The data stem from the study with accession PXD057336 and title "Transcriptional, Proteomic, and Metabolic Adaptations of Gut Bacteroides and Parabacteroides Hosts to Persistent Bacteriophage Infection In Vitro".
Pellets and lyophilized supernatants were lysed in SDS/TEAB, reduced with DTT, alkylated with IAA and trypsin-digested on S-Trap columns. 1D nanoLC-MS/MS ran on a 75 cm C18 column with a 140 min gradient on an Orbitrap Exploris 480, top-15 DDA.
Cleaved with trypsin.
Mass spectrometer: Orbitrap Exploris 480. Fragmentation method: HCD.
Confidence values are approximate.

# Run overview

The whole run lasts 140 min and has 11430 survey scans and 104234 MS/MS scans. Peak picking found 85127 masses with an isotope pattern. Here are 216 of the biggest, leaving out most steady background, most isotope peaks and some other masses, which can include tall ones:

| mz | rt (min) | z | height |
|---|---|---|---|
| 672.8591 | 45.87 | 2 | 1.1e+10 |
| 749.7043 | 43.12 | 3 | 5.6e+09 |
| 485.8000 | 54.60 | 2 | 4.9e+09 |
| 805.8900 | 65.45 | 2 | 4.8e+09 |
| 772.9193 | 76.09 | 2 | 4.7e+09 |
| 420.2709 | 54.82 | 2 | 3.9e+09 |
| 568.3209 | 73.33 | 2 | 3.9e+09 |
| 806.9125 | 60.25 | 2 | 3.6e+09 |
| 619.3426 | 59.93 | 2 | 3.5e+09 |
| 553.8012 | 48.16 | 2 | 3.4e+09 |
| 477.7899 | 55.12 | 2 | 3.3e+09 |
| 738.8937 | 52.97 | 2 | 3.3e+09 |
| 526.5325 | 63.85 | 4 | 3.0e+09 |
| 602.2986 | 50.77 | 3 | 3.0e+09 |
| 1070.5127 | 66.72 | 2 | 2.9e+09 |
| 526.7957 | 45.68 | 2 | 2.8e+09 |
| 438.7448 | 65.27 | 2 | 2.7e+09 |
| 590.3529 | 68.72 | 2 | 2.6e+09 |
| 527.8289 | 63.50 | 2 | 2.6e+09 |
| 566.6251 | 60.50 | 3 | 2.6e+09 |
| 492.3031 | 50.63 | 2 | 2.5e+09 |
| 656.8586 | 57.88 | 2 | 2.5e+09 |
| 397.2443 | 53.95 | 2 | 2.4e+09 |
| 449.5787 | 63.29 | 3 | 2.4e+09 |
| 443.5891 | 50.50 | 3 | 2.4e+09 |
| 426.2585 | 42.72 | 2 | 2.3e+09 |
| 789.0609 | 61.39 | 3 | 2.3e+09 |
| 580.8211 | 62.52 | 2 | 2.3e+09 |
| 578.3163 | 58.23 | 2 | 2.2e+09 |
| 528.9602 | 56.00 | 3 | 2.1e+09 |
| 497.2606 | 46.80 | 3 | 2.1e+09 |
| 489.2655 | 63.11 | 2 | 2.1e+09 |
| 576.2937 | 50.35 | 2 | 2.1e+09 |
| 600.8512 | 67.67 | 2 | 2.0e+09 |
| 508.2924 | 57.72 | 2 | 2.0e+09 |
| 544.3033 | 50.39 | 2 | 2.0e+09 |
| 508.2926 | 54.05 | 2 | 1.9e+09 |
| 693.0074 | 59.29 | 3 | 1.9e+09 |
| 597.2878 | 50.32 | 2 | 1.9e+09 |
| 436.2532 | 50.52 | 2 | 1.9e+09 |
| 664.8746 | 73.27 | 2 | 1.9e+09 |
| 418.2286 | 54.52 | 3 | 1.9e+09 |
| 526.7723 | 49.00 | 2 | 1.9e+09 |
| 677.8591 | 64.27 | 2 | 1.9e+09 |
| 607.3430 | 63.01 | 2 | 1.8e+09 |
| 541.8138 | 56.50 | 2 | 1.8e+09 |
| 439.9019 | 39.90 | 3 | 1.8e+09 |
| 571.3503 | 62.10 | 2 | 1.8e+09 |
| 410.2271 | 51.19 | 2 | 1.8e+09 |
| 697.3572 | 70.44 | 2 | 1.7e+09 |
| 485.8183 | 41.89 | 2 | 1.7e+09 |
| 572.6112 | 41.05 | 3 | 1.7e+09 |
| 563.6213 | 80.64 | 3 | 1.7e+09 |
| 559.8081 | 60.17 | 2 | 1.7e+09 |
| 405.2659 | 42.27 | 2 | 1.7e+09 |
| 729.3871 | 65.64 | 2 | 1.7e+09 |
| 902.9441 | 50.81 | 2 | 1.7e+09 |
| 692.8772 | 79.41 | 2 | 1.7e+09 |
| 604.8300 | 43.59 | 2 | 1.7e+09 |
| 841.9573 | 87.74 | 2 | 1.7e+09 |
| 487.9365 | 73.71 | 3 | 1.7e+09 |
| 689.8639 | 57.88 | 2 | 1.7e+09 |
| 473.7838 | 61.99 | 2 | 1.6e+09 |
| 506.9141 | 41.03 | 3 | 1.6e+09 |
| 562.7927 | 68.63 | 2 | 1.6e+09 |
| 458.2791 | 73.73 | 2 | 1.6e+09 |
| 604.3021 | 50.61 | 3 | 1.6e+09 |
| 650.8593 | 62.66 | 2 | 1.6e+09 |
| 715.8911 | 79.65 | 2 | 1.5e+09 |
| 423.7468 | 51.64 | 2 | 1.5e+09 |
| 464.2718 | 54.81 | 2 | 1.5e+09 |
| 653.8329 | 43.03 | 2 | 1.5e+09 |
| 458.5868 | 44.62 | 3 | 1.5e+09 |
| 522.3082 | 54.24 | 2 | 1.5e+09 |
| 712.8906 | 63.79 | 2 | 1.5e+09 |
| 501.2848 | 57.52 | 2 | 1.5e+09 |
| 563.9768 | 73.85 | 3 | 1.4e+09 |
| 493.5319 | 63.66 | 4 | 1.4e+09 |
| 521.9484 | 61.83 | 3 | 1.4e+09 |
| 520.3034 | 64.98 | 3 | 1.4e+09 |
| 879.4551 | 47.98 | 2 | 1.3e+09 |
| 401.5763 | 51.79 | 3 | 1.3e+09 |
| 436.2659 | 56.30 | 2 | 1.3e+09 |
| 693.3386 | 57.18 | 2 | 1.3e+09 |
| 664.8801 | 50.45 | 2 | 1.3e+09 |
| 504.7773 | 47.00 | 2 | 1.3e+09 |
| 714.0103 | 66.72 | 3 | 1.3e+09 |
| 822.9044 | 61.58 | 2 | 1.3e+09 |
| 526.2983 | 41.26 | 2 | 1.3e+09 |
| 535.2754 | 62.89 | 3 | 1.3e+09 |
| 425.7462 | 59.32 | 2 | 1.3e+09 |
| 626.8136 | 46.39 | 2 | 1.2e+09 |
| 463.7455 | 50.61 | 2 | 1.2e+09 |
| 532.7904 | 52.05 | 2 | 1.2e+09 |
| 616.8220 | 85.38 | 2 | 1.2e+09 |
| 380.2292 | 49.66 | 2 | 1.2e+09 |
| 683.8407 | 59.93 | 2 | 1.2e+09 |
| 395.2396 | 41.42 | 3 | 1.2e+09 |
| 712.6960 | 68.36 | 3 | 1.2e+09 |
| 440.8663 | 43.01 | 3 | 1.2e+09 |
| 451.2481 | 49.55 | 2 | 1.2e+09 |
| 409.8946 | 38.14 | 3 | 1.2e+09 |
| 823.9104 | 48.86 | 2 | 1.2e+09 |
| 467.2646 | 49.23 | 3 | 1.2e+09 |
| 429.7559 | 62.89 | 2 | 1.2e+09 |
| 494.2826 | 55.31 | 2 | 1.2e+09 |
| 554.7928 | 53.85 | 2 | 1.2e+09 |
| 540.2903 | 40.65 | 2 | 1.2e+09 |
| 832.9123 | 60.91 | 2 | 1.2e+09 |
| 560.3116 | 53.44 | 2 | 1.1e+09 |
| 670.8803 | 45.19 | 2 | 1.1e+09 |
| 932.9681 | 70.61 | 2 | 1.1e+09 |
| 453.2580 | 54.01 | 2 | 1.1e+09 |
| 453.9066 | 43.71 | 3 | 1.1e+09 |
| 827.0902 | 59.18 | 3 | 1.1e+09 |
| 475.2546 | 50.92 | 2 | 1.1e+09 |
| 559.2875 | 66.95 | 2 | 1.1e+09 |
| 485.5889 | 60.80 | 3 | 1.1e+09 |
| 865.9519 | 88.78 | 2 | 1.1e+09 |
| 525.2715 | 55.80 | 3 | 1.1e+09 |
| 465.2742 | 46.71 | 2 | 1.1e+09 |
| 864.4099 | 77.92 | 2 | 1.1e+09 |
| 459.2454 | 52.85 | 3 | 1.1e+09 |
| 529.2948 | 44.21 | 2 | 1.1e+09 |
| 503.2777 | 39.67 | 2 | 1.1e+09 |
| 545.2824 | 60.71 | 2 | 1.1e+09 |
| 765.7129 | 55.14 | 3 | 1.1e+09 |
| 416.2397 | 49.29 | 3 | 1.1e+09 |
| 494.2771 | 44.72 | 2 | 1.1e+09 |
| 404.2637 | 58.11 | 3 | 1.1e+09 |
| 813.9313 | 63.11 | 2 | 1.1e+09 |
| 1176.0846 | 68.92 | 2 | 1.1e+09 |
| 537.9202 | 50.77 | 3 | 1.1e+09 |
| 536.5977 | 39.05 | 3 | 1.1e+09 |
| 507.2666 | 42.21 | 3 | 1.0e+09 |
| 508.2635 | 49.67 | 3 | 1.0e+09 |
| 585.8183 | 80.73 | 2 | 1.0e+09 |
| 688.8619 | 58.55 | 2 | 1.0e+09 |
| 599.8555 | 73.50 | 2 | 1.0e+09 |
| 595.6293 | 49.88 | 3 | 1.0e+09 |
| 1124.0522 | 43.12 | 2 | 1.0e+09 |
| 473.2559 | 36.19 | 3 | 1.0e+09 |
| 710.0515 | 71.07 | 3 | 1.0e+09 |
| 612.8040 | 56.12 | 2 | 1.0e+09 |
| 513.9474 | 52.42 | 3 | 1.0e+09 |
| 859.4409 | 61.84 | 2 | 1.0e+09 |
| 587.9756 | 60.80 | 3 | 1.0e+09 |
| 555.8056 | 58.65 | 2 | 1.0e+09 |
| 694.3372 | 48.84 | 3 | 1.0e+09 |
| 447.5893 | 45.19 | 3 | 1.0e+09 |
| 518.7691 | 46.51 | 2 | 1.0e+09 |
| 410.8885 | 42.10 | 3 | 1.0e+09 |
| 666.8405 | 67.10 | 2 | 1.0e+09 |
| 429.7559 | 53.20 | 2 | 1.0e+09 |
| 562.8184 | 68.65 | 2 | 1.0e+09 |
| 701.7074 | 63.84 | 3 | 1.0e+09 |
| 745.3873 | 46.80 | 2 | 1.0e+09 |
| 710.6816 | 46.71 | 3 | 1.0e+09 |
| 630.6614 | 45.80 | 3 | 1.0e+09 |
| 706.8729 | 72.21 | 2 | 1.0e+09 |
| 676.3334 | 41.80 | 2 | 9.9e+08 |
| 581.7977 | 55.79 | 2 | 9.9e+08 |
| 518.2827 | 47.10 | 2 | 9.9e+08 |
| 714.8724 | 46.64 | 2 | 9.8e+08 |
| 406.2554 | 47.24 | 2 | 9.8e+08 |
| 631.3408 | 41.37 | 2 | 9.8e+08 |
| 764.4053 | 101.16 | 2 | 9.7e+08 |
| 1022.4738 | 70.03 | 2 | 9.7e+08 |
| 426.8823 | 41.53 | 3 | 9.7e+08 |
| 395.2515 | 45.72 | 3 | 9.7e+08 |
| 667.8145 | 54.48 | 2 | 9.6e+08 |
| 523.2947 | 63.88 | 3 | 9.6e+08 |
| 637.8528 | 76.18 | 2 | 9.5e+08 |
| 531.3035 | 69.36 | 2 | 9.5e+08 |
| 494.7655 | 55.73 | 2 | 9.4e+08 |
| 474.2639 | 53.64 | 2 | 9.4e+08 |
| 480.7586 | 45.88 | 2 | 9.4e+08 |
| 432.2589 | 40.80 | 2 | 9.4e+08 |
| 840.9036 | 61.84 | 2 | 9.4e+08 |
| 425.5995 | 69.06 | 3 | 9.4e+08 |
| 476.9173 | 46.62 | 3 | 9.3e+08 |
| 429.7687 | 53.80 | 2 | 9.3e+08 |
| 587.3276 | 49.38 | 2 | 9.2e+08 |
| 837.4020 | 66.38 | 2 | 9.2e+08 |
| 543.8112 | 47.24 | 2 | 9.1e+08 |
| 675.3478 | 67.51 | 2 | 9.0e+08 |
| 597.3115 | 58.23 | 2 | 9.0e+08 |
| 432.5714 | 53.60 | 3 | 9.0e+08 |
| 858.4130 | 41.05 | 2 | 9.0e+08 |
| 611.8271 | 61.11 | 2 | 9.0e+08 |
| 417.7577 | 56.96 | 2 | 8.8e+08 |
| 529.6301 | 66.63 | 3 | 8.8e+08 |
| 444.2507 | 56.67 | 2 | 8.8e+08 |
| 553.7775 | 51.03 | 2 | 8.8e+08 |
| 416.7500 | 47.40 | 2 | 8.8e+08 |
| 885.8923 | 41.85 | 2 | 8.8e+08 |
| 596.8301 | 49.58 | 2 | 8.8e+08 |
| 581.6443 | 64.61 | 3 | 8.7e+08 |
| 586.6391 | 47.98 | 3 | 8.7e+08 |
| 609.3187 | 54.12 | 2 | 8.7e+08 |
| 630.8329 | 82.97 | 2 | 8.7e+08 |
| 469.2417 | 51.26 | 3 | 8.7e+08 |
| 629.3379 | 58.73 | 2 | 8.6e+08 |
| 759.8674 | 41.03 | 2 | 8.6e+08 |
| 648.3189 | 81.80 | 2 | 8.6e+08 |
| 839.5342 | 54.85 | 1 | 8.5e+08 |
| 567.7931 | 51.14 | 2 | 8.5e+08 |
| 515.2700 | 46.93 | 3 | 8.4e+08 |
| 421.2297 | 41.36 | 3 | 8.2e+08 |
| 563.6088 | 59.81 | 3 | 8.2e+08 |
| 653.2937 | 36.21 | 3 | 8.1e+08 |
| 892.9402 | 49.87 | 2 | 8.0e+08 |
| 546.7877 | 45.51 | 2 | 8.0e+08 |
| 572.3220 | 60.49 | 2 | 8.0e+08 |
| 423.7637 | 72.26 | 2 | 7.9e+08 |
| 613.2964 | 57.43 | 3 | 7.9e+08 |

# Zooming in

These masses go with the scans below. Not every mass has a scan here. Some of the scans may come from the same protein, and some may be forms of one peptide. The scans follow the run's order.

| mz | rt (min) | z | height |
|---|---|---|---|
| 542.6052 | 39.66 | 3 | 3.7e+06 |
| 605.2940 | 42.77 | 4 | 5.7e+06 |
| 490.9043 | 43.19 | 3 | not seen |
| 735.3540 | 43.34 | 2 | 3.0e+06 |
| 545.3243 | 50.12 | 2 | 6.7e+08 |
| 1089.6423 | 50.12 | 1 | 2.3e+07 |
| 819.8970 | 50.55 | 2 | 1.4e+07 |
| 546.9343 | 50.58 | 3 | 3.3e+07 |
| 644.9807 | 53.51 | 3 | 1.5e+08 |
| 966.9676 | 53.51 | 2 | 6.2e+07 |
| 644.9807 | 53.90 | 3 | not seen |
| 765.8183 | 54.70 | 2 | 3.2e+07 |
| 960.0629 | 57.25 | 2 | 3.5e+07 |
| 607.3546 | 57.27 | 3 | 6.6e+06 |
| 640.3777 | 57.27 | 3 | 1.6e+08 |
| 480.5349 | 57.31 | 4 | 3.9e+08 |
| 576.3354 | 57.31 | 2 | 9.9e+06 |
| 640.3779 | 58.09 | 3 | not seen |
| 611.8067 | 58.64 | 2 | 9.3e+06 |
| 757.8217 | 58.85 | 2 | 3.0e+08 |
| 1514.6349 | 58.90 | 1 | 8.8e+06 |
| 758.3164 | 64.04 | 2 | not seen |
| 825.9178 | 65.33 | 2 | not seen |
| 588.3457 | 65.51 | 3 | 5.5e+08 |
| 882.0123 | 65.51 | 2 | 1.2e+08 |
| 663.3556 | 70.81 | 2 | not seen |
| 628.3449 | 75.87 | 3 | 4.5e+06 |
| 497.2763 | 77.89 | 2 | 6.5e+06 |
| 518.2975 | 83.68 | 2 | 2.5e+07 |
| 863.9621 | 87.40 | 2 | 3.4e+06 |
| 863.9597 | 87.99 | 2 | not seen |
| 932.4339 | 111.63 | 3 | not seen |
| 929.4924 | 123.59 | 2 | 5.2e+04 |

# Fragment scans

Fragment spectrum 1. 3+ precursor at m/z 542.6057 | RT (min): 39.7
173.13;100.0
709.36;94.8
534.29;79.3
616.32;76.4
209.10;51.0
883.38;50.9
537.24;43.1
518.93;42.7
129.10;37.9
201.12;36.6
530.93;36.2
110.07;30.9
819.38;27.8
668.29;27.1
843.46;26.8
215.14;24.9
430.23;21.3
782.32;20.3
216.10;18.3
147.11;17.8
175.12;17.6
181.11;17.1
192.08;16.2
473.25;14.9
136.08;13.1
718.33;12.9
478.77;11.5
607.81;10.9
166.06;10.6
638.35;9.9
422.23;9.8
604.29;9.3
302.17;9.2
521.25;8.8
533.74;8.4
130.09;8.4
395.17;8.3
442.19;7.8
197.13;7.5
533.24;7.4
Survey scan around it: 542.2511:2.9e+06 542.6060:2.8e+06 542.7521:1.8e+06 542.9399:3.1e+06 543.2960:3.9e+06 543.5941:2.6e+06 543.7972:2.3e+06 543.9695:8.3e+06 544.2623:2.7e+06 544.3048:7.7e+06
Annotation: [(110.07, "imm. H"), (136.08, "imm. Y"), (175.12, "y1"), (181.11, "a2"), (209.10, "b2"), (395.17, "b4"), (518.93, "y13 3+"), (607.81, "y10-NH3 2+"), (616.32, "y10 2+"), (709.36, "y12 2+")]
Match: AHGEPPETYEIARR
Estimated probability: 0.90
Also possible: none close
Likely interfering peptide: SITNMGGTM[Oxidation]R/2 at m/z 542.25, with b2 201.12, b3 302.17, y5 537.24, y6 668.29, y8 883.38

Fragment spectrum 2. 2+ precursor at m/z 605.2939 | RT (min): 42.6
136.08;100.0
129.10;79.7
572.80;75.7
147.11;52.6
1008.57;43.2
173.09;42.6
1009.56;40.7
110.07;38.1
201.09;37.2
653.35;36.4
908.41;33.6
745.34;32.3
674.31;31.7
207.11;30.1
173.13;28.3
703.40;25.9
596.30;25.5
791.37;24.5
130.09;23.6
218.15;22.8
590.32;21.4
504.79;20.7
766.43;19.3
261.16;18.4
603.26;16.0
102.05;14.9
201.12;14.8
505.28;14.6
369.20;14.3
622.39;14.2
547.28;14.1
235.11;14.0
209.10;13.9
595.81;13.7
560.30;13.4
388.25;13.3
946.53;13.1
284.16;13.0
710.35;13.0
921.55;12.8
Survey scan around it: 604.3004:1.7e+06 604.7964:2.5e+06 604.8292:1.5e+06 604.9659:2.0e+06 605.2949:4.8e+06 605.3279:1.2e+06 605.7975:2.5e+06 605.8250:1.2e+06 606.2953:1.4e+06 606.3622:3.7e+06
Annotation: [(136.08, "imm. Y"), (284.16, "b3-H2O"), (603.26, "y5"), (674.31, "y6"), (745.34, "y7"), (908.41, "y8")]
Match: TSIYAAGC[Carbamidomethyl]PNR
Estimated probability: 0.75
Also possible: none close

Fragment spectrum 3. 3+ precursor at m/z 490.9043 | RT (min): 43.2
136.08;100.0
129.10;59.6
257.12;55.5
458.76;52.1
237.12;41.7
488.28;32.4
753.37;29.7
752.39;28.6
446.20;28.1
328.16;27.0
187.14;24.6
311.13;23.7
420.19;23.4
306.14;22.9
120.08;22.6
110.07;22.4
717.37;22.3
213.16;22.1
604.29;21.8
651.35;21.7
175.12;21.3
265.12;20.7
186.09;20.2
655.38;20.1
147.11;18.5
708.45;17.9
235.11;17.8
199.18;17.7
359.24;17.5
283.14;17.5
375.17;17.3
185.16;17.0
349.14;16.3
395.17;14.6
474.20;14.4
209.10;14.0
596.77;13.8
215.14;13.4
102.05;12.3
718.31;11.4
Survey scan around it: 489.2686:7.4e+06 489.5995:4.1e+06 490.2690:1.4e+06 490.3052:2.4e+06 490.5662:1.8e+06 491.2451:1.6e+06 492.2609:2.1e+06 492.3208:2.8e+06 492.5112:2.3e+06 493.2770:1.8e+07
Annotation: [(102.05, "imm. E"), (110.07, "imm. H"), (136.08, "imm. Y"), (175.12, "y1"), (209.10, "b2"), (359.24, "y3"), (395.17, "b4"), (488.28, "y4"), (651.35, "y5"), (718.31, "b7"), (752.39, "y6")]
Match: AHGEPPETYEIAR at M+1
Estimated probability: 0.99
Also possible: none close

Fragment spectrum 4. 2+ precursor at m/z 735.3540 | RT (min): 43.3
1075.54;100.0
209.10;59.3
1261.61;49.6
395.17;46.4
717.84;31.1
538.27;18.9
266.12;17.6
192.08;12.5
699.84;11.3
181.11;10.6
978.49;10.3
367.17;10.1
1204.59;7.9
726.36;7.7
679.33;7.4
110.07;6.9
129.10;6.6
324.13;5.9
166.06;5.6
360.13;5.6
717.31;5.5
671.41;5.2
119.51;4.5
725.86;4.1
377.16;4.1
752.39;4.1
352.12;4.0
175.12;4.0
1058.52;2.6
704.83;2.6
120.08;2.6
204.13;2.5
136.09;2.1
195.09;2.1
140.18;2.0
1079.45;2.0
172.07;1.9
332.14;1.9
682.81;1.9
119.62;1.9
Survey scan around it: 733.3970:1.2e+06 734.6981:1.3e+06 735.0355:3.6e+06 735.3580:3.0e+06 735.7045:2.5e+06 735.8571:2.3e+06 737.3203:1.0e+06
Compared with scan 1, the neutral mass is about 156.10 Da lighter. Shared peaks include scan 1's b2, b4 and y1. Shifted by that mass, divided by the ion's charge: that scan's y10 2+ to 538.27 (y9 2+ here).
Annotation: [(110.07, "imm. H"), (175.12, "y1"), (181.11, "a2"), (195.09, "HG internal"), (209.10, "b2"), (266.12, "b3"), (324.13, "HGE internal"), (367.17, "a4"), (377.16, "b4-H2O"), (395.17, "b4"), (538.27, "y9 2+"), (699.84, "y12 2+"), (717.31, "PPETYE internal"), (726.36, "prec-H2O 2+"), (752.39, "y6"), (978.49, "y8"), (1058.52, "y9-NH3"), (1075.54, "y9"), (1204.59, "y10"), (1261.61, "y11")]
Match: AHGEPPETYEIAR
Estimated probability: 0.99
Also possible: none close

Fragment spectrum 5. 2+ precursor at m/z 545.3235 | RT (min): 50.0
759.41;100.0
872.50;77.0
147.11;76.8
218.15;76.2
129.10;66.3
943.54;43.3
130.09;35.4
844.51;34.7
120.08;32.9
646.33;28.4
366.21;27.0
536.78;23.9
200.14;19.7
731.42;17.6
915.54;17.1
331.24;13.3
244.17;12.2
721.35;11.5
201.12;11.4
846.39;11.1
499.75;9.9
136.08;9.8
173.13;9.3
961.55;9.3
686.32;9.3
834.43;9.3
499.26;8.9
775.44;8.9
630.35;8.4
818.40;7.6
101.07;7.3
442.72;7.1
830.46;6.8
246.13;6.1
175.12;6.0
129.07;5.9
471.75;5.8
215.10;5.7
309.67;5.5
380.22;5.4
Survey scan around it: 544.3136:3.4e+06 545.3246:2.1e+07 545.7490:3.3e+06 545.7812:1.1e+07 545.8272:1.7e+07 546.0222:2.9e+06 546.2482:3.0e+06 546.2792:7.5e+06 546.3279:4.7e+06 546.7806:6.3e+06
Annotation: [(120.08, "imm. F"), (129.10, "y1-H2O"), (130.09, "y1-NH3"), (147.11, "y1"), (200.14, "a2"), (201.12, "y2-NH3"), (218.15, "y2"), (331.24, "y3"), (380.22, "b6 2+"), (499.26, "b4"), (646.33, "b5"), (731.42, "a6"), (759.41, "b6"), (844.51, "y7-H2O"), (872.50, "b7"), (915.54, "a8"), (943.54, "b8")]
Match: LNRDFIIAK
Estimated probability: 0.99
Also possible: none close

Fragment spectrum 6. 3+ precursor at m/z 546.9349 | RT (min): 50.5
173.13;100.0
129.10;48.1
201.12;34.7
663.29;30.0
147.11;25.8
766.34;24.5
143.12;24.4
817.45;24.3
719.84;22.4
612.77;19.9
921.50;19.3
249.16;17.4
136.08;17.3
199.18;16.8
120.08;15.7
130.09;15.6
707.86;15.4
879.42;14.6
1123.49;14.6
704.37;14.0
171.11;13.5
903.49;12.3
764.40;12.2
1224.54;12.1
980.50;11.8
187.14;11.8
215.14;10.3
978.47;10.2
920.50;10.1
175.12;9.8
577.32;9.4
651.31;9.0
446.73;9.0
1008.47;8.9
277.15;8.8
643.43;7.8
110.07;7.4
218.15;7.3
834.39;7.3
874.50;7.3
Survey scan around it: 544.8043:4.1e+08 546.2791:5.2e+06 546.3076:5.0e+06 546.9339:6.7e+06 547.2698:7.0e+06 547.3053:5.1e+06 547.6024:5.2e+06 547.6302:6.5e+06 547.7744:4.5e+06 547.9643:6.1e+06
Annotation: [(129.10, "y1-H2O"), (130.09, "y1-NH3"), (147.11, "y1"), (173.13, "a2"), (187.14, "LT-CO internal"), (201.12, "b2"), (215.14, "LT internal"), (612.77, "y10 2+"), (651.31, "y5"), (663.29, "y11 2+"), (719.84, "y12 2+"), (766.34, "y6"), (879.42, "y7"), (1008.47, "y8"), (1123.49, "y9"), (1224.54, "y10")]
Match: SLLTTDEIDSEC[Carbamidomethyl]KK
Estimated probability: 0.99
Also possible: none close

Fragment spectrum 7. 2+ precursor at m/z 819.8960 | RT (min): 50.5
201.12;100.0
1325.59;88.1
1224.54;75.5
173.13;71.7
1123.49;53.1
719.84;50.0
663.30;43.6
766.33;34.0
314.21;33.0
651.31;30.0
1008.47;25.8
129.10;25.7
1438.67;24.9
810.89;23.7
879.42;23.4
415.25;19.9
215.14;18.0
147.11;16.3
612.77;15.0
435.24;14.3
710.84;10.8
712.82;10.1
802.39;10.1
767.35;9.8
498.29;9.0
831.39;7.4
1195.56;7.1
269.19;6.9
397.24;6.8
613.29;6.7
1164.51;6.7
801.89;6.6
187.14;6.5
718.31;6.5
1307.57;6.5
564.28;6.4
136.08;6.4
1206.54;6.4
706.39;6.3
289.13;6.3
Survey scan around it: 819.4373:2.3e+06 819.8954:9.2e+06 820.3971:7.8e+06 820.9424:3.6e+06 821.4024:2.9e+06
Same neutral mass as scan 6, at another charge and at about the same time. The peaks in common include that scan's y6, y7, y8, y9, y10, y10 2+, y11 2+ and y12 2+.
Annotation: [(129.10, "y1-H2O"), (147.11, "y1"), (173.13, "a2"), (187.14, "LT-CO internal"), (201.12, "b2"), (215.14, "LT internal"), (289.13, "C[Carbamidomethyl]K internal"), (314.21, "b3"), (397.24, "b4-H2O"), (415.25, "b4"), (435.24, "y3"), (498.29, "b5-H2O"), (564.28, "y4"), (612.77, "y10 2+"), (651.31, "y5"), (663.30, "y11 2+"), (710.84, "y12-H2O 2+"), (719.84, "y12 2+"), (766.33, "y6"), (810.89, "prec-H2O 2+"), (879.42, "y7"), (1008.47, "y8"), (1123.49, "y9"), (1206.54, "y10-H2O"), (1224.54, "y10"), (1307.57, "y11-H2O"), (1325.59, "y11"), (1438.67, "y12")]
Match: SLLTTDEIDSEC[Carbamidomethyl]KK
Estimated probability: 0.99
Also possible: none close

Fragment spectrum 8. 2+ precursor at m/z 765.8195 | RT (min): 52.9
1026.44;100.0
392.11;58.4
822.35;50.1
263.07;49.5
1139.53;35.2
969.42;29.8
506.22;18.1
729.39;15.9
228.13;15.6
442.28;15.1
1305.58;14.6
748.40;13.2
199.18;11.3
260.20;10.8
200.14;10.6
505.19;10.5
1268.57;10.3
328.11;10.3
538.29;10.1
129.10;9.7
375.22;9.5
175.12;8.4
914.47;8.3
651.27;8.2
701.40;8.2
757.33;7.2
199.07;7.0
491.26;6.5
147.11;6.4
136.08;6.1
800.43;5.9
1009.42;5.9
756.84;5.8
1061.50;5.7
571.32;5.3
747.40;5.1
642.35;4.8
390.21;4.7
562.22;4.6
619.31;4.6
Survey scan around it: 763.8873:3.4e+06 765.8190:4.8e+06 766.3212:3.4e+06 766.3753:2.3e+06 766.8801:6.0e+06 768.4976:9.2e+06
Annotation: [(175.12, "y1"), (199.07, "b2-CH4SO"), (263.07, "b2"), (328.11, "b3-CH4SO"), (390.21, "y3"), (392.11, "b3"), (491.26, "y4"), (505.19, "b4"), (562.22, "b5"), (822.35, "y7"), (969.42, "y8"), (1009.42, "y9-NH3"), (1026.44, "y9"), (1139.53, "y10"), (1268.57, "y11")]
Match: M[Oxidation]DELGFGNC[Carbamidomethyl]TNTR
Estimated probability: 0.99
Also possible: none close
Likely interfering peptide: ILDEM[Oxidation]NASAEPVRA/2 at m/z 766.38, with y4 442.28, y5 571.32, y6 642.35, y7 729.39, y8 800.43, y9 914.47, y10 1061.50, y12 1305.58

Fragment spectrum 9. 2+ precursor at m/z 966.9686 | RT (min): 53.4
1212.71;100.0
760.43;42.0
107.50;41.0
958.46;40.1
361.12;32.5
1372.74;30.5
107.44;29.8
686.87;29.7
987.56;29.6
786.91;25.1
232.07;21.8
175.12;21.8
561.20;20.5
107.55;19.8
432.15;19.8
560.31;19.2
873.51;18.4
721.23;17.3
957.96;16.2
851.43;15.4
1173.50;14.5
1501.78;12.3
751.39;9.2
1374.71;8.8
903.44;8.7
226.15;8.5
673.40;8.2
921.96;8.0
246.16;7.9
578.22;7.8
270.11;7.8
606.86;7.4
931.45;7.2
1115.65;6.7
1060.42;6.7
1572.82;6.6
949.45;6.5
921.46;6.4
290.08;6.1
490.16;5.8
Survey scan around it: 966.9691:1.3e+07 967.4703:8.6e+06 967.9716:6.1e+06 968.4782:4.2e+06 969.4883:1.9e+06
Annotation: [(175.12, "y1"), (226.15, "PK internal"), (232.07, "b2"), (246.16, "y2"), (290.08, "C[Carbamidomethyl]E internal"), (361.12, "b3"), (432.15, "b4"), (490.16, "C[Carbamidomethyl]EAE internal"), (560.31, "y5"), (561.20, "b5"), (606.86, "y11 2+"), (673.40, "y6"), (686.87, "y12 2+"), (721.23, "b6"), (751.39, "y13 2+"), (760.43, "y7"), (786.91, "y14 2+"), (851.43, "y15 2+"), (873.51, "y8"), (931.45, "y16 2+"), (957.96, "prec-H2O 2+"), (958.46, "prec-NH3 2+"), (987.56, "y9"), (1060.42, "b9"), (1115.65, "y10"), (1173.50, "b10"), (1212.71, "y11"), (1372.74, "y12"), (1501.78, "y13"), (1572.82, "y14")]
Match: AC[Carbamidomethyl]EAEC[Carbamidomethyl]PKNISISNIAR
Estimated probability: 0.99
Also possible: none close

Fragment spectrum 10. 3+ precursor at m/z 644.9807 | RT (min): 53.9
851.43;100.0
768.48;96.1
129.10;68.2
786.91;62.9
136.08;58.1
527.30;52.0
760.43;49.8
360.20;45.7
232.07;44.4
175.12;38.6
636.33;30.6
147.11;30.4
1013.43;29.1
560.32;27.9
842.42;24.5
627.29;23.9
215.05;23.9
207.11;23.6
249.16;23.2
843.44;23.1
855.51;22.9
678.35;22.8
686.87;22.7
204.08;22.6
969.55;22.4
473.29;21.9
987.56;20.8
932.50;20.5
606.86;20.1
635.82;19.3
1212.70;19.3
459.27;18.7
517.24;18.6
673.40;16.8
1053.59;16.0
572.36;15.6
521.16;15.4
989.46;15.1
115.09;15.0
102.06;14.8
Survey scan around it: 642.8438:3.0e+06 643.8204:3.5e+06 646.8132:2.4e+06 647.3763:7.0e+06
Same neutral mass as scan 9, in a different charge state and at about the same time. Shared peaks include scan 9's y6, y7, y9, y11, y11 2+, y12 2+, y14 2+ and y15 2+.
Annotation: [(102.06, "imm. E"), (175.12, "y1"), (204.08, "a2"), (232.07, "b2"), (473.29, "y4"), (560.32, "y5"), (606.86, "y11 2+"), (673.40, "y6"), (678.35, "y12-NH3 2+"), (686.87, "y12 2+"), (760.43, "y7"), (786.91, "y14 2+"), (842.42, "y15-H2O 2+"), (851.43, "y15 2+"), (855.51, "y8-H2O"), (969.55, "y9-H2O"), (987.56, "y9"), (1212.70, "y11")]
Match: AC[Carbamidomethyl]EAEC[Carbamidomethyl]PKNISISNIAR
Estimated probability: 0.99
Also possible: none close

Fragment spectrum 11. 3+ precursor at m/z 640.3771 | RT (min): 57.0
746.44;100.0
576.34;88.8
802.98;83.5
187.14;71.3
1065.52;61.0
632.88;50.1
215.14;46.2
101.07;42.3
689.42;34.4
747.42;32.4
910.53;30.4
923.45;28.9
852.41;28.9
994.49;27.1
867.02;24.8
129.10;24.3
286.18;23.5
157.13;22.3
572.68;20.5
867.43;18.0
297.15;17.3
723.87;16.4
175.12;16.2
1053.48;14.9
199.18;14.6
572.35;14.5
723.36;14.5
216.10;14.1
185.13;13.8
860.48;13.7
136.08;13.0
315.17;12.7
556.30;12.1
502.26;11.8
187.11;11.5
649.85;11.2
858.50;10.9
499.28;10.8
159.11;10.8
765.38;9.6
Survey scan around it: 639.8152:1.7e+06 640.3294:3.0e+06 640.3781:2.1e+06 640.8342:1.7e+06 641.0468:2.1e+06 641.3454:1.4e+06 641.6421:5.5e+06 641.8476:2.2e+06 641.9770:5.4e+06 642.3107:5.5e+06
Annotation: [(101.07, "imm. Q"), (157.13, "AL-CO internal"), (159.11, "a2"), (175.12, "y1"), (185.13, "AL internal"), (187.11, "b2"), (216.10, "SQ internal"), (297.15, "b3-H2O"), (315.17, "b3"), (576.34, "y10 2+"), (632.88, "y11 2+"), (689.42, "y12 2+"), (746.44, "y13 2+"), (802.98, "y14 2+"), (858.50, "y15-NH3 2+"), (867.02, "y15 2+"), (910.53, "y16 2+")]
Match: VSQLNLLPQGKPEALRR
Estimated probability: 0.99
Also possible: none close
Likely interfering peptide: TLAAASSLGMTEK/2 at m/z 640.33, with b2 215.14, b3 286.18, y7 765.38, y8 852.41, y9 923.45, y10 994.49, y11 1065.52

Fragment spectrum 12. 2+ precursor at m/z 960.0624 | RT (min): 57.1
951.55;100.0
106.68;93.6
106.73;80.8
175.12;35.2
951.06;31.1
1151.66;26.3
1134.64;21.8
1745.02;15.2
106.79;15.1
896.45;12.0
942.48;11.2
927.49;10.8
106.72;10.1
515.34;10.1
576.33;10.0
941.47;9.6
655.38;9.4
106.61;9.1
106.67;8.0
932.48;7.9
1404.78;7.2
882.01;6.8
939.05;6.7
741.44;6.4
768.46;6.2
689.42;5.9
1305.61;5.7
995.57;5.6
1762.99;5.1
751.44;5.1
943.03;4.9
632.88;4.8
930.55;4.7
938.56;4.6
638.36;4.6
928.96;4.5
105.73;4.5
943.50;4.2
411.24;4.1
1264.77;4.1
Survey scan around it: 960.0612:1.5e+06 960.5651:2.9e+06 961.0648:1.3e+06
The same neutral mass as scan 11, in a different charge state and at about the same time. The peaks in common include that scan's y1, y10 2+, y11 2+ and y12 2+.
Annotation: [(175.12, "y1"), (411.24, "PQGK internal"), (515.34, "y4"), (576.33, "y10 2+"), (632.88, "y11 2+"), (638.36, "b6-NH3"), (655.38, "b6"), (689.42, "y12 2+"), (741.44, "y6"), (751.44, "b7-NH3"), (768.46, "b7"), (951.06, "prec-H2O 2+"), (951.55, "prec-NH3 2+"), (1134.64, "y10-NH3"), (1151.66, "y10"), (1404.78, "b13"), (1745.02, "b16")]
Match: VSQLNLLPQGKPEALRR
Estimated probability: 0.90
Also possible: none close

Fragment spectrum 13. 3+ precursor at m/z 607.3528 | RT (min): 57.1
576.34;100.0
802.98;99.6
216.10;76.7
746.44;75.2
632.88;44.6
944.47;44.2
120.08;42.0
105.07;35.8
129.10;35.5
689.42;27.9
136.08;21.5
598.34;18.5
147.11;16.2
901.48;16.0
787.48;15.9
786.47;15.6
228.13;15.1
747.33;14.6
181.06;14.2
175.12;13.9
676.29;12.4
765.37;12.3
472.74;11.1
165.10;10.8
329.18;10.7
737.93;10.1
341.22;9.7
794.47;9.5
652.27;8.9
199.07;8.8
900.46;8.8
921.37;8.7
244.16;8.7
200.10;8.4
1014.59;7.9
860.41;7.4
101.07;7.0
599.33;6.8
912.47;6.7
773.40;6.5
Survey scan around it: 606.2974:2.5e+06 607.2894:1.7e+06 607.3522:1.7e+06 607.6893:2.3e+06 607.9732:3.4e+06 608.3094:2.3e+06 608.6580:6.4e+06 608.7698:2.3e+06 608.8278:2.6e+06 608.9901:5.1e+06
Relative to scan 11, this peptide measures about 99.07 Da lighter. The two peak together, so the shorter may have broken off the longer in the ion source. The peaks in common include that scan's y1, y10 2+, y11 2+, y12 2+, y13 2+ and y14 2+. Moved by the same mass: that scan's b3 to 216.10 (b2 here).
Annotation: [(101.07, "imm. Q"), (175.12, "y1"), (199.07, "b2-NH3"), (216.10, "b2"), (228.13, "LN internal"), (329.18, "b3"), (341.22, "LNL internal"), (576.34, "y10 2+"), (632.88, "y11 2+"), (689.42, "y12 2+"), (737.93, "y13-NH3 2+"), (746.44, "y13 2+"), (794.47, "y14-NH3 2+"), (802.98, "y14 2+")]
Match: SQLNLLPQGKPEALRR
Estimated probability: 0.90
Also possible: none close

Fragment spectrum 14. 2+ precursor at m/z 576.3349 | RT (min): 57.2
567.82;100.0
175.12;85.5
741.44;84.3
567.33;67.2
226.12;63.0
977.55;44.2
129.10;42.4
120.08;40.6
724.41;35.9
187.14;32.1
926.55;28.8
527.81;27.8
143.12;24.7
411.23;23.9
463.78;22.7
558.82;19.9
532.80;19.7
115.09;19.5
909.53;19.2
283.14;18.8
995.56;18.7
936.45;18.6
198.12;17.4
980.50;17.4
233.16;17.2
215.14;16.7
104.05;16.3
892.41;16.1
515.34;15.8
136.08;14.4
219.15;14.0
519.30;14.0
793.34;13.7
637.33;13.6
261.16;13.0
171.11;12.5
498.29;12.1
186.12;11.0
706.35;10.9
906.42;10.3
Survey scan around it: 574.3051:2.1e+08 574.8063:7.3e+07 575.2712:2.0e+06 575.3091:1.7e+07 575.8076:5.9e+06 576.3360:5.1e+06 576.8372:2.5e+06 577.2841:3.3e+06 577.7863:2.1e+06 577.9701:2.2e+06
Relative to scan 12, the neutral mass is about 767.46 Da lighter. The peaks in common include scan 12's y1, y4 and y6. Shifted by that mass: that scan's b13 to 637.33 (b6 here), b16 to 977.55 (b9 here).
Annotation: [(175.12, "y1"), (186.12, "GK internal"), (198.12, "a2"), (226.12, "b2"), (283.14, "b3"), (411.23, "b4"), (463.78, "y8 2+"), (515.34, "y4"), (519.30, "y9-NH3 2+"), (527.81, "y9 2+"), (567.33, "prec-H2O 2+"), (567.82, "prec-NH3 2+"), (637.33, "b6"), (724.41, "y6-NH3"), (741.44, "y6"), (909.53, "y8-NH3"), (926.55, "y8"), (977.55, "b9")]
Match: PQGKPEALRR
Estimated probability: 0.99
Also possible: none close

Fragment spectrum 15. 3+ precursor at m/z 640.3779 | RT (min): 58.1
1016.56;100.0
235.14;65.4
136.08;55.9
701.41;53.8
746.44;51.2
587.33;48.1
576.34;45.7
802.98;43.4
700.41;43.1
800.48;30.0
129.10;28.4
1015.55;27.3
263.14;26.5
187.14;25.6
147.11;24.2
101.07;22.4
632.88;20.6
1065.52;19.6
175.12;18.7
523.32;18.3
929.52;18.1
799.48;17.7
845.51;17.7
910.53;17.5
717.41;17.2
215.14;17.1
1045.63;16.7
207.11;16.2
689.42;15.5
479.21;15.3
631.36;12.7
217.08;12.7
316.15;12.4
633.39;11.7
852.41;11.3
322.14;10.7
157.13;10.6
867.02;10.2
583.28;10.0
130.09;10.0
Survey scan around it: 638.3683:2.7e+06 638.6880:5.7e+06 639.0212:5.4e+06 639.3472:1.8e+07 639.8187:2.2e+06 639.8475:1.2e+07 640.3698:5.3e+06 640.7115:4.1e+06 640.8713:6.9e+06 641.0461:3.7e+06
Same neutral mass as scan 12, at another charge. Recurring here: scan 12's y1, y10 2+, y11 2+ and y12 2+.
Annotation: [(101.07, "imm. Q"), (175.12, "y1"), (576.34, "y10 2+"), (632.88, "y11 2+"), (689.42, "y12 2+"), (746.44, "y13 2+"), (802.98, "y14 2+"), (910.53, "y16 2+")]
Match: VSQLNLLPQGKPEALRR
Estimated probability: 0.99
Also possible: none close
Likely interfering peptide: VYSEVIGNIQR/2 at m/z 639.35, with b2 263.14, b4 479.21, y5 587.33, y6 700.41, y7 799.48, y9 1015.55

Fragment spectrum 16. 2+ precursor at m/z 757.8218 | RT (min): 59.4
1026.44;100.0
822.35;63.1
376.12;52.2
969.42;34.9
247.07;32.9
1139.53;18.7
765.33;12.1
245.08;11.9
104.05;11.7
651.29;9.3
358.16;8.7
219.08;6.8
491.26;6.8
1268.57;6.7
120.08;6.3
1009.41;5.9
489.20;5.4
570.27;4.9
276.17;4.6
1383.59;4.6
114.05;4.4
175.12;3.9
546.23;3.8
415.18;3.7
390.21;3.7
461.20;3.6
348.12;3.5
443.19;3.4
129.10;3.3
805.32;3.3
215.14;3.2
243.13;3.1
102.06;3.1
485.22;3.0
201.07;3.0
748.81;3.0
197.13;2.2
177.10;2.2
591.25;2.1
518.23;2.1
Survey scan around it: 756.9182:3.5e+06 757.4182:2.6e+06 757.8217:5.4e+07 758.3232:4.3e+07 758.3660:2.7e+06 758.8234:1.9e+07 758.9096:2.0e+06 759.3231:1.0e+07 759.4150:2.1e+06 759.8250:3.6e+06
Against scan 8, this peptide measures about 16.00 Da lighter. Shared peaks include that scan's y1, y3, y4, y7, y8, y9, y10 and y11. Shifted by that mass: scan 8's b2 to 247.07, b3 to 376.12, b4 to 489.20, b5 to 546.23.
Annotation: [(102.06, "imm. E"), (104.05, "imm. M"), (120.08, "imm. F"), (175.12, "y1"), (215.14, "EL-CO internal"), (219.08, "a2"), (243.13, "EL internal"), (245.08, "DE internal"), (247.07, "b2"), (276.17, "y2"), (348.12, "a3"), (358.16, "DEL internal"), (376.12, "b3"), (390.21, "y3"), (415.18, "DELG internal"), (461.20, "a4"), (485.22, "y8 2+"), (489.20, "b4"), (491.26, "y4"), (518.23, "a5"), (546.23, "b5"), (570.27, "y10 2+"), (651.29, "y5"), (765.33, "y6"), (805.32, "y7-NH3"), (822.35, "y7"), (969.42, "y8"), (1009.41, "y9-NH3"), (1026.44, "y9"), (1139.53, "y10"), (1268.57, "y11"), (1383.59, "y12")]
Match: MDELGFGNC[Carbamidomethyl]TNTR
Estimated probability: 0.99
Also possible: none close

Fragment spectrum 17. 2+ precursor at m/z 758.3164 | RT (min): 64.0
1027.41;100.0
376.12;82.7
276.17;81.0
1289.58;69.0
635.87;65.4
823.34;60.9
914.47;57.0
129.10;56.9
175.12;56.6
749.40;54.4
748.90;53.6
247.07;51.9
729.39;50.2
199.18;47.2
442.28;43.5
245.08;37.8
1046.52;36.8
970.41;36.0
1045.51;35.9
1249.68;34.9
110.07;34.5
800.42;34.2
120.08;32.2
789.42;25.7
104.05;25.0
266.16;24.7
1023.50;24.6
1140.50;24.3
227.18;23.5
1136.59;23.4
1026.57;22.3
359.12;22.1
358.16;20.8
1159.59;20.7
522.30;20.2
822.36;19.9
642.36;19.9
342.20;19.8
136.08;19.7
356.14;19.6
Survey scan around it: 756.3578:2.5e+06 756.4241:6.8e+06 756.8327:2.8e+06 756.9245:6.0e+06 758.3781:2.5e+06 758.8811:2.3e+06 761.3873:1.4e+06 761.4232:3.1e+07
Against scan 16, this peptide measures about 0.99 Da heavier. Shared peaks include that scan's b2, b3, y1 and y2. Shifted by that mass: scan 16's y7 to 823.34, y8 to 970.41, y10 to 1140.50.
Annotation: [(104.05, "imm. M"), (120.08, "imm. F"), (175.12, "y1"), (247.07, "b2"), (276.17, "y2"), (358.16, "DEL internal"), (376.12, "b3"), (823.34, "y7"), (970.41, "y8"), (1140.50, "y10")]
Match: MDELGFGNC[Carbamidomethyl]TN[Deamidated]TR
Estimated probability: 0.90
Also possible: MDELGFGN[Deamidated]C[Carbamidomethyl]TNTR (0.05)

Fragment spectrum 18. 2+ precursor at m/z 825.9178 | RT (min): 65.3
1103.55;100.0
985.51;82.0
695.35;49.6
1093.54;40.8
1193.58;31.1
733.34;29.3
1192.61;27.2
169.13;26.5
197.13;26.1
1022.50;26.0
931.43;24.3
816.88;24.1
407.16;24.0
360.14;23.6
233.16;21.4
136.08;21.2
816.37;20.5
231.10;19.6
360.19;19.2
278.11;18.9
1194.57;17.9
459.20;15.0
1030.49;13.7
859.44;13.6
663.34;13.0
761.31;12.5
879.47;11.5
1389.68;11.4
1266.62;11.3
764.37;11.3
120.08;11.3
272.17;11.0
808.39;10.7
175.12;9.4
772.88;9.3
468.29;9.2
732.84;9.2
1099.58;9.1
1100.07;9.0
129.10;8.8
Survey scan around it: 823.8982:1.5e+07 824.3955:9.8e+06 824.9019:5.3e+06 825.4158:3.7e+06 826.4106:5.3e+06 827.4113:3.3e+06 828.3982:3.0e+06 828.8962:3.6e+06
Annotation: [(136.08, "imm. Y"), (175.12, "y1"), (231.10, "b2"), (272.17, "y2"), (360.14, "b3"), (468.29, "y4"), (859.44, "y7"), (1022.50, "y8"), (1093.54, "y9"), (1192.61, "y10")]
Match: TEEVVAYNYNPVPR
Estimated probability: 0.90
Also possible: none close

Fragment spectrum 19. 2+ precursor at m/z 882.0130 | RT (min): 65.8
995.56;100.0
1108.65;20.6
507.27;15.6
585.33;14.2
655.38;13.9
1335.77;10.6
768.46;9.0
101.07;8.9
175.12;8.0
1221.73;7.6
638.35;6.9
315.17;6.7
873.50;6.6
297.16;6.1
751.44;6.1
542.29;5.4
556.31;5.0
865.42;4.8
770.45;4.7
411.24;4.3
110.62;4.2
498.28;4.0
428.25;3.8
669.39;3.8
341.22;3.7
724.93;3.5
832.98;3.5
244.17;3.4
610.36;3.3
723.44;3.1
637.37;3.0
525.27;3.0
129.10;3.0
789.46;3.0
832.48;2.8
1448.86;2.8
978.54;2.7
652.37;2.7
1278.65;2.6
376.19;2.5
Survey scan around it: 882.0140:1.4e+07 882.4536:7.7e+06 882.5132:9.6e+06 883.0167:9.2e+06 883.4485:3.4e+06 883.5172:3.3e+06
Relative to scan 11, the neutral mass is about 156.10 Da lighter. Shared peaks include scan 11's b3 and y1. Shifted by that mass, divided by the ion's charge: that scan's y10 2+ to 498.28 (y9 2+ here), y14 2+ to 724.93 (y13 2+ here), y16 2+ to 832.48 (y15 2+ here).
Annotation: [(101.07, "imm. Q"), (175.12, "y1"), (297.16, "b3-H2O"), (315.17, "b3"), (341.22, "LNL internal"), (411.24, "PQGK internal"), (428.25, "b4"), (498.28, "y9 2+"), (525.27, "b5-NH3"), (542.29, "b5"), (585.33, "y5"), (637.37, "b6-H2O"), (638.35, "b6-NH3"), (655.38, "b6"), (724.93, "y13 2+"), (751.44, "b7-NH3"), (768.46, "b7"), (770.45, "y7"), (832.48, "y15 2+"), (832.98, "y15 2+ isotope"), (873.50, "prec-NH3 2+"), (978.54, "y9-NH3"), (995.56, "y9"), (1108.65, "y10"), (1221.73, "y11"), (1335.77, "y12"), (1448.86, "y13")]
Match: VSQLNLLPQGKPEALR
Estimated probability: 0.99
Also possible: none close

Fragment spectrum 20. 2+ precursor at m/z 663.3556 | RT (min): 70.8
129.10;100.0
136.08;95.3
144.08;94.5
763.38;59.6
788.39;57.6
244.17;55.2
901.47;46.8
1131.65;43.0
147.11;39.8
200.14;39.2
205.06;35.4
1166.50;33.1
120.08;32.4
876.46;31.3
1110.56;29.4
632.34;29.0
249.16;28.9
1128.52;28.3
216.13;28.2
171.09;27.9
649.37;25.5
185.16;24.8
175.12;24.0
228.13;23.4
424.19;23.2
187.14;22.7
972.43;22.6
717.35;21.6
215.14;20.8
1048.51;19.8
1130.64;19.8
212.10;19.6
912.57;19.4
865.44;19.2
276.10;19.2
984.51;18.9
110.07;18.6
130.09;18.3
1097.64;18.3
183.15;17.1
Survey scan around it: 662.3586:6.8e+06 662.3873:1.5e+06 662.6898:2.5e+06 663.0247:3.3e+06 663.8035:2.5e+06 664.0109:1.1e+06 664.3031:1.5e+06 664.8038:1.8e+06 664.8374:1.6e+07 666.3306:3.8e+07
Annotation: [(120.08, "imm. F"), (175.12, "y1"), (187.14, "a2"), (215.14, "b2"), (632.34, "y6"), (763.38, "y7"), (865.44, "b8"), (876.46, "y8"), (1110.56, "y10")]
Match: LTSFIMATTSPR at M+1
Estimated probability: 0.99
Also possible: none close

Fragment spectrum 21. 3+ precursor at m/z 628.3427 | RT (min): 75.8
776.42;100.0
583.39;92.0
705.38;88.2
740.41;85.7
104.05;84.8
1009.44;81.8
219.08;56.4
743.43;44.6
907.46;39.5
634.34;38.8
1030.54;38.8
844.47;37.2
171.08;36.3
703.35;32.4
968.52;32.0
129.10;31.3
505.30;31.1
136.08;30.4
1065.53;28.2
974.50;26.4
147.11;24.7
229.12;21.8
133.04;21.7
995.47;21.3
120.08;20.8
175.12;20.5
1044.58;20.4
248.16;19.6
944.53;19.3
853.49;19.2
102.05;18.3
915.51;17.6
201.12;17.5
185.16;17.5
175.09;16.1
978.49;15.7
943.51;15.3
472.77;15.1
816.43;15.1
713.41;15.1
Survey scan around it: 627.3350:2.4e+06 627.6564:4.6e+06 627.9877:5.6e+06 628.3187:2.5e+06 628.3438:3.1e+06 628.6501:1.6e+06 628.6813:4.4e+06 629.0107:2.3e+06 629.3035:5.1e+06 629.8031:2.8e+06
Annotation: [(102.05, "imm. E"), (133.04, "imm. C(cam)"), (175.12, "y1"), (583.39, "y5"), (740.41, "b6"), (743.43, "y6"), (844.47, "y7"), (853.49, "b7"), (915.51, "y8"), (968.52, "b8"), (1030.54, "y9")]
Match: RNNIEIIDATC[Carbamidomethyl]PVVLR
Estimated probability: 0.90
Also possible: none close

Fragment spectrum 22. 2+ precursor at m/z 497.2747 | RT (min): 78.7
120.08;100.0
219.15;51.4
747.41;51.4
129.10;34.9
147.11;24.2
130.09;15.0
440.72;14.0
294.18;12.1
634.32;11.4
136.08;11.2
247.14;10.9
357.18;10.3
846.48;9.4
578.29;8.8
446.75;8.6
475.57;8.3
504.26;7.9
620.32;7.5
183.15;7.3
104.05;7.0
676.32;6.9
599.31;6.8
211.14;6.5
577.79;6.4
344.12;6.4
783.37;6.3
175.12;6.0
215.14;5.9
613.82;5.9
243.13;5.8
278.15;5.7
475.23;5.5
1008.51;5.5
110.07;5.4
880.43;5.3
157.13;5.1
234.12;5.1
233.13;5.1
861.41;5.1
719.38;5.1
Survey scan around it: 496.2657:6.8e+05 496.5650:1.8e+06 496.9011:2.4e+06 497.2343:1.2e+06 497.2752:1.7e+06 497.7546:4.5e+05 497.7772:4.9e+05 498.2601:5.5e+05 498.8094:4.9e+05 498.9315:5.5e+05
Annotation: [(104.05, "imm. M"), (120.08, "imm. F"), (129.10, "y1-H2O"), (130.09, "y1-NH3"), (147.11, "y1"), (215.14, "EL-CO internal"), (219.15, "a2"), (243.13, "EL internal"), (247.14, "b2"), (278.15, "y2"), (357.18, "LNE internal"), (634.32, "y5"), (747.41, "y6"), (846.48, "y7")]
Match: FVLNELMK
Estimated probability: 0.99
Also possible: none close

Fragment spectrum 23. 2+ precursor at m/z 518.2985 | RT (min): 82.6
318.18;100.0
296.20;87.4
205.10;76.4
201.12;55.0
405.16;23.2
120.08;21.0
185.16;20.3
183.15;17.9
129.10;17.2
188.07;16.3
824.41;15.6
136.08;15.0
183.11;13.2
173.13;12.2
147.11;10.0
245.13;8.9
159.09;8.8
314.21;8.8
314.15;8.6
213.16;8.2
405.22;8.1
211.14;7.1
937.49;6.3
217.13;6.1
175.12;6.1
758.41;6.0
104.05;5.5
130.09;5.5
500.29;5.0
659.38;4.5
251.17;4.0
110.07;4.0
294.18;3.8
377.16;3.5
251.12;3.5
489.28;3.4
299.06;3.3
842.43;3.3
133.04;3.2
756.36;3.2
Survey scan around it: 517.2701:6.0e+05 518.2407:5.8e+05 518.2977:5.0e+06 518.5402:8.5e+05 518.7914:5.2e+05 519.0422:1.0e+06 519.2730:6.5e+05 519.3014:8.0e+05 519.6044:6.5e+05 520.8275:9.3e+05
Annotation: -
Match: no reliable match

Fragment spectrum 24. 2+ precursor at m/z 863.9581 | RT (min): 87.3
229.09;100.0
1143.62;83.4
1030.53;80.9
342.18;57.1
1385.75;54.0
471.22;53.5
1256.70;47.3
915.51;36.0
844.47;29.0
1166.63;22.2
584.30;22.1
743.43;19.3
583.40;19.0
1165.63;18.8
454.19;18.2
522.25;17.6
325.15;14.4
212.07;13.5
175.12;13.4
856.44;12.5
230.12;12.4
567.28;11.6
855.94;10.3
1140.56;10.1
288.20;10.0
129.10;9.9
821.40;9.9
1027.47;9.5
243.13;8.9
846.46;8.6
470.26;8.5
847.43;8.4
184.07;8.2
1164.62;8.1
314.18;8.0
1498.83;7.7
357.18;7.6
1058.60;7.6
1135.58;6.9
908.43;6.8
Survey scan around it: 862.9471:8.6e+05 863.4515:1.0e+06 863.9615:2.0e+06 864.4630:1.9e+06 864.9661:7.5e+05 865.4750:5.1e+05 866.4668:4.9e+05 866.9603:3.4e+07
Compared with scan 21, the neutral mass is about 156.10 Da lighter. Shared peaks include that scan's y1, y5, y6, y7, y8 and y9. Shifted by that mass: that scan's b6 to 584.30 (b5 here).
Annotation: [(175.12, "y1"), (212.07, "b2-NH3"), (229.09, "b2"), (243.13, "IE internal"), (288.20, "y2"), (314.18, "a3"), (325.15, "b3-NH3"), (342.18, "b3"), (357.18, "NIE internal"), (454.19, "b4-NH3"), (470.26, "NIEI internal"), (471.22, "b4"), (567.28, "b5-NH3"), (583.40, "y5"), (584.30, "b5"), (743.43, "y6"), (844.47, "y7"), (915.51, "y8"), (1030.53, "y9"), (1143.62, "y10"), (1256.70, "y11"), (1385.75, "y12"), (1498.83, "y13")]
Match: NNIEIIDATC[Carbamidomethyl]PVVLR
Estimated probability: 0.99
Also possible: none close

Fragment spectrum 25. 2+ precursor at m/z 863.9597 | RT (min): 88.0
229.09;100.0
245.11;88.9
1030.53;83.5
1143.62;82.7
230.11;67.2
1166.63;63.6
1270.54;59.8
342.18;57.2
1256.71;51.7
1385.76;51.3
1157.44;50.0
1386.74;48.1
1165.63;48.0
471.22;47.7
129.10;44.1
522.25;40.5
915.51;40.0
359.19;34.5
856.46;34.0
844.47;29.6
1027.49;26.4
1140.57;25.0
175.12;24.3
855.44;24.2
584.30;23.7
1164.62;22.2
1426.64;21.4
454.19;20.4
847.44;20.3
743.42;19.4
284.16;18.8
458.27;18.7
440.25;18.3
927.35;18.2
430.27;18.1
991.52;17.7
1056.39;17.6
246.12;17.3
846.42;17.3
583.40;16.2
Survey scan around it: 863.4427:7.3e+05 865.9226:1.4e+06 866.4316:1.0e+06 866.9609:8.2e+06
Same precursor as scan 24. The peaks in common include scan 24's y5, y6, y7, y8, y9, y10, y11 and y12.
Annotation: [(175.12, "y1"), (229.09, "b2"), (342.18, "b3"), (454.19, "b4-NH3"), (458.27, "y8 2+"), (471.22, "b4"), (583.40, "y5"), (584.30, "b5"), (743.42, "y6"), (844.47, "y7"), (855.44, "prec-NH3 2+"), (915.51, "y8"), (1030.53, "y9"), (1143.62, "y10"), (1256.71, "y11"), (1385.76, "y12")]
Match: NNIEIIDATC[Carbamidomethyl]PVVLR
Estimated probability: 0.99
Also possible: none close

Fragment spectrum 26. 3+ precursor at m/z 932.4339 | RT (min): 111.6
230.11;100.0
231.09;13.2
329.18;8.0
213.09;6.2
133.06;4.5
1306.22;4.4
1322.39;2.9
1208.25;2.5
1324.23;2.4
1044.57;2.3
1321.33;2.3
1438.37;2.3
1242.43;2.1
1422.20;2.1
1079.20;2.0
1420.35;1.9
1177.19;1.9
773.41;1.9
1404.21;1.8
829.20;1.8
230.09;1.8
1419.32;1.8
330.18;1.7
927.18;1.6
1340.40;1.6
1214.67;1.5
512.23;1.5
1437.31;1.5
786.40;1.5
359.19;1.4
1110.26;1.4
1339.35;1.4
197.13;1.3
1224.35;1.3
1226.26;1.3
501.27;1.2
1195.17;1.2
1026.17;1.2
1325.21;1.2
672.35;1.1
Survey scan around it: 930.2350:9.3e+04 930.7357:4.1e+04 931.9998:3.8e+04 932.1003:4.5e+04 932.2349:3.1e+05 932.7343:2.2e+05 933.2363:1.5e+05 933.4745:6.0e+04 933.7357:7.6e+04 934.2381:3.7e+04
Annotation: -
Match: unidentified

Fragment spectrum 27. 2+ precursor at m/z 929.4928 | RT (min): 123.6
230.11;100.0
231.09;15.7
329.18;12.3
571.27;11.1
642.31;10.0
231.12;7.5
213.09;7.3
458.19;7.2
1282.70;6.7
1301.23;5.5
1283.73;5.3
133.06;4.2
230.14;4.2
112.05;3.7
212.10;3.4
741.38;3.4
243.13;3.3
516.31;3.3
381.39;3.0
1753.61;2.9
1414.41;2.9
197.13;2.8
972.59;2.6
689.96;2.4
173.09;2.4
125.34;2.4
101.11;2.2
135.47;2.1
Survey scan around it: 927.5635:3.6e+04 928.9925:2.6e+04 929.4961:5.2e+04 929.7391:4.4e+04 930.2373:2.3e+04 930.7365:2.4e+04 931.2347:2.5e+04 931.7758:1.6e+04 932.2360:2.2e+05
Annotation: -
Match: unassigned

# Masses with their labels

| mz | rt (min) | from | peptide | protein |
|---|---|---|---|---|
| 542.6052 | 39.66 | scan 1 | AHGEPPETYEIARR | ispH |
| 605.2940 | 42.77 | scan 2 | TSIYAAGC[Carbamidomethyl]PNR (uncertain) | nrdG, if the peptide is right |
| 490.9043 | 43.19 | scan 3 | AHGEPPETYEIAR at M+1 | ispH |
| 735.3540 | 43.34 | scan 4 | AHGEPPETYEIAR | ispH |
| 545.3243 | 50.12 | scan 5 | LNRDFIIAK | Succinate dehydrogenase/fumarate reductase iron-sulfur subunit (A0A3E4I9B3) |
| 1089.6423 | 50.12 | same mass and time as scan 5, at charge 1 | LNRDFIIAK | Succinate dehydrogenase/fumarate reductase iron-sulfur subunit (A0A3E4I9B3) |
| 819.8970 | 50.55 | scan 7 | SLLTTDEIDSEC[Carbamidomethyl]KK | Uncharacterized protein (A0A3E4KX90) |
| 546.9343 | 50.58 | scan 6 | SLLTTDEIDSEC[Carbamidomethyl]KK | Uncharacterized protein (A0A3E4KX90) |
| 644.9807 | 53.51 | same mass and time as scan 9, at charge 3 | AC[Carbamidomethyl]EAEC[Carbamidomethyl]PKNISISNIAR | Succinate dehydrogenase/fumarate reductase iron-sulfur subunit (A0A3E4I9B3) |
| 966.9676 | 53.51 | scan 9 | AC[Carbamidomethyl]EAEC[Carbamidomethyl]PKNISISNIAR | Succinate dehydrogenase/fumarate reductase iron-sulfur subunit (A0A3E4I9B3) |
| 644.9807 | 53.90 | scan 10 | AC[Carbamidomethyl]EAEC[Carbamidomethyl]PKNISISNIAR | Succinate dehydrogenase/fumarate reductase iron-sulfur subunit (A0A3E4I9B3) |
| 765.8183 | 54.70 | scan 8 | M[Oxidation]DELGFGNC[Carbamidomethyl]TNTR | Succinate dehydrogenase/fumarate reductase iron-sulfur subunit (A0A3E4I9B3) |
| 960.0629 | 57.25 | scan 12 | VSQLNLLPQGKPEALRR | Succinate dehydrogenase/fumarate reductase iron-sulfur subunit (A0A3E4I9B3) |
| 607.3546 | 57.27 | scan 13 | SQLNLLPQGKPEALRR | Succinate dehydrogenase/fumarate reductase iron-sulfur subunit (A0A3E4I9B3) |
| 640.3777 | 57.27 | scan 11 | VSQLNLLPQGKPEALRR | Succinate dehydrogenase/fumarate reductase iron-sulfur subunit (A0A3E4I9B3) |
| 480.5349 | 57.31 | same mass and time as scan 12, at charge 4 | VSQLNLLPQGKPEALRR | Succinate dehydrogenase/fumarate reductase iron-sulfur subunit (A0A3E4I9B3) |
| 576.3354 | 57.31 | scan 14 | PQGKPEALRR | Succinate dehydrogenase/fumarate reductase iron-sulfur subunit (A0A3E4I9B3) |
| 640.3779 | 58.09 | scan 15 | VSQLNLLPQGKPEALRR | Succinate dehydrogenase/fumarate reductase iron-sulfur subunit (A0A3E4I9B3) |
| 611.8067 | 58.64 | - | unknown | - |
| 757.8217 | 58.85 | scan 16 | MDELGFGNC[Carbamidomethyl]TNTR | Succinate dehydrogenase/fumarate reductase iron-sulfur subunit (A0A3E4I9B3) |
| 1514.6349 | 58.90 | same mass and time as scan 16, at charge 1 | MDELGFGNC[Carbamidomethyl]TNTR | Succinate dehydrogenase/fumarate reductase iron-sulfur subunit (A0A3E4I9B3) |
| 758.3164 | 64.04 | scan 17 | MDELGFGNC[Carbamidomethyl]TN[Deamidated]TR (site uncertain) | Succinate dehydrogenase/fumarate reductase iron-sulfur subunit (A0A3E4I9B3) |
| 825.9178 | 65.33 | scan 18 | TEEVVAYNYNPVPR | nrdG |
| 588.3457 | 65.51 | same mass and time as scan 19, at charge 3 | VSQLNLLPQGKPEALR | Succinate dehydrogenase/fumarate reductase iron-sulfur subunit (A0A3E4I9B3) |
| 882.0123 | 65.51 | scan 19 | VSQLNLLPQGKPEALR | Succinate dehydrogenase/fumarate reductase iron-sulfur subunit (A0A3E4I9B3) |
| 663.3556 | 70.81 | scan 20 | LTSFIMATTSPR at M+1 | Uncharacterized protein (A0A3E4KX90) |
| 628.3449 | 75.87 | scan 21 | RNNIEIIDATC[Carbamidomethyl]PVVLR | ispH |
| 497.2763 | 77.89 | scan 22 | FVLNELMK | Uncharacterized protein (A0A3E4KX90) |
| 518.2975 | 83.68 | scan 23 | unknown | - |
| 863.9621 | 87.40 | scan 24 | NNIEIIDATC[Carbamidomethyl]PVVLR | ispH |
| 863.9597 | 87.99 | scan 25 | NNIEIIDATC[Carbamidomethyl]PVVLR | ispH |
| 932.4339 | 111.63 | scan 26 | unknown | - |
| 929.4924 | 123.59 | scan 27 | unknown | - |

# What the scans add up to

- Scans 1, 3, 4, 21, 24 and 25: 4 peptides of 4-hydroxy-3-methylbut-2-enyl diphosphate reductase (ispH, A0A6N2R7W0, Bacteroides intestinalis). These scans cover residues 74-102 of its 290 residues.
- Scans 5, 8, 9, 10, 11, 12, 13, 14, 15, 16, 17 and 19: 7 peptides of Succinate dehydrogenase/fumarate reductase iron-sulfur subunit (DW712_13520, A0A3E4I9B3, Bacteroides intestinalis). These scans cover residues 186-202 and 210-248 of its 251 residues.
- Scans 6, 7, 20 and 22: 3 peptides of Uncharacterized protein (DWX27_03540, A0A3E4KX90, Bacteroides intestinalis). These scans cover residues 70-83, 91-102 and 299-306 of its 376 residues.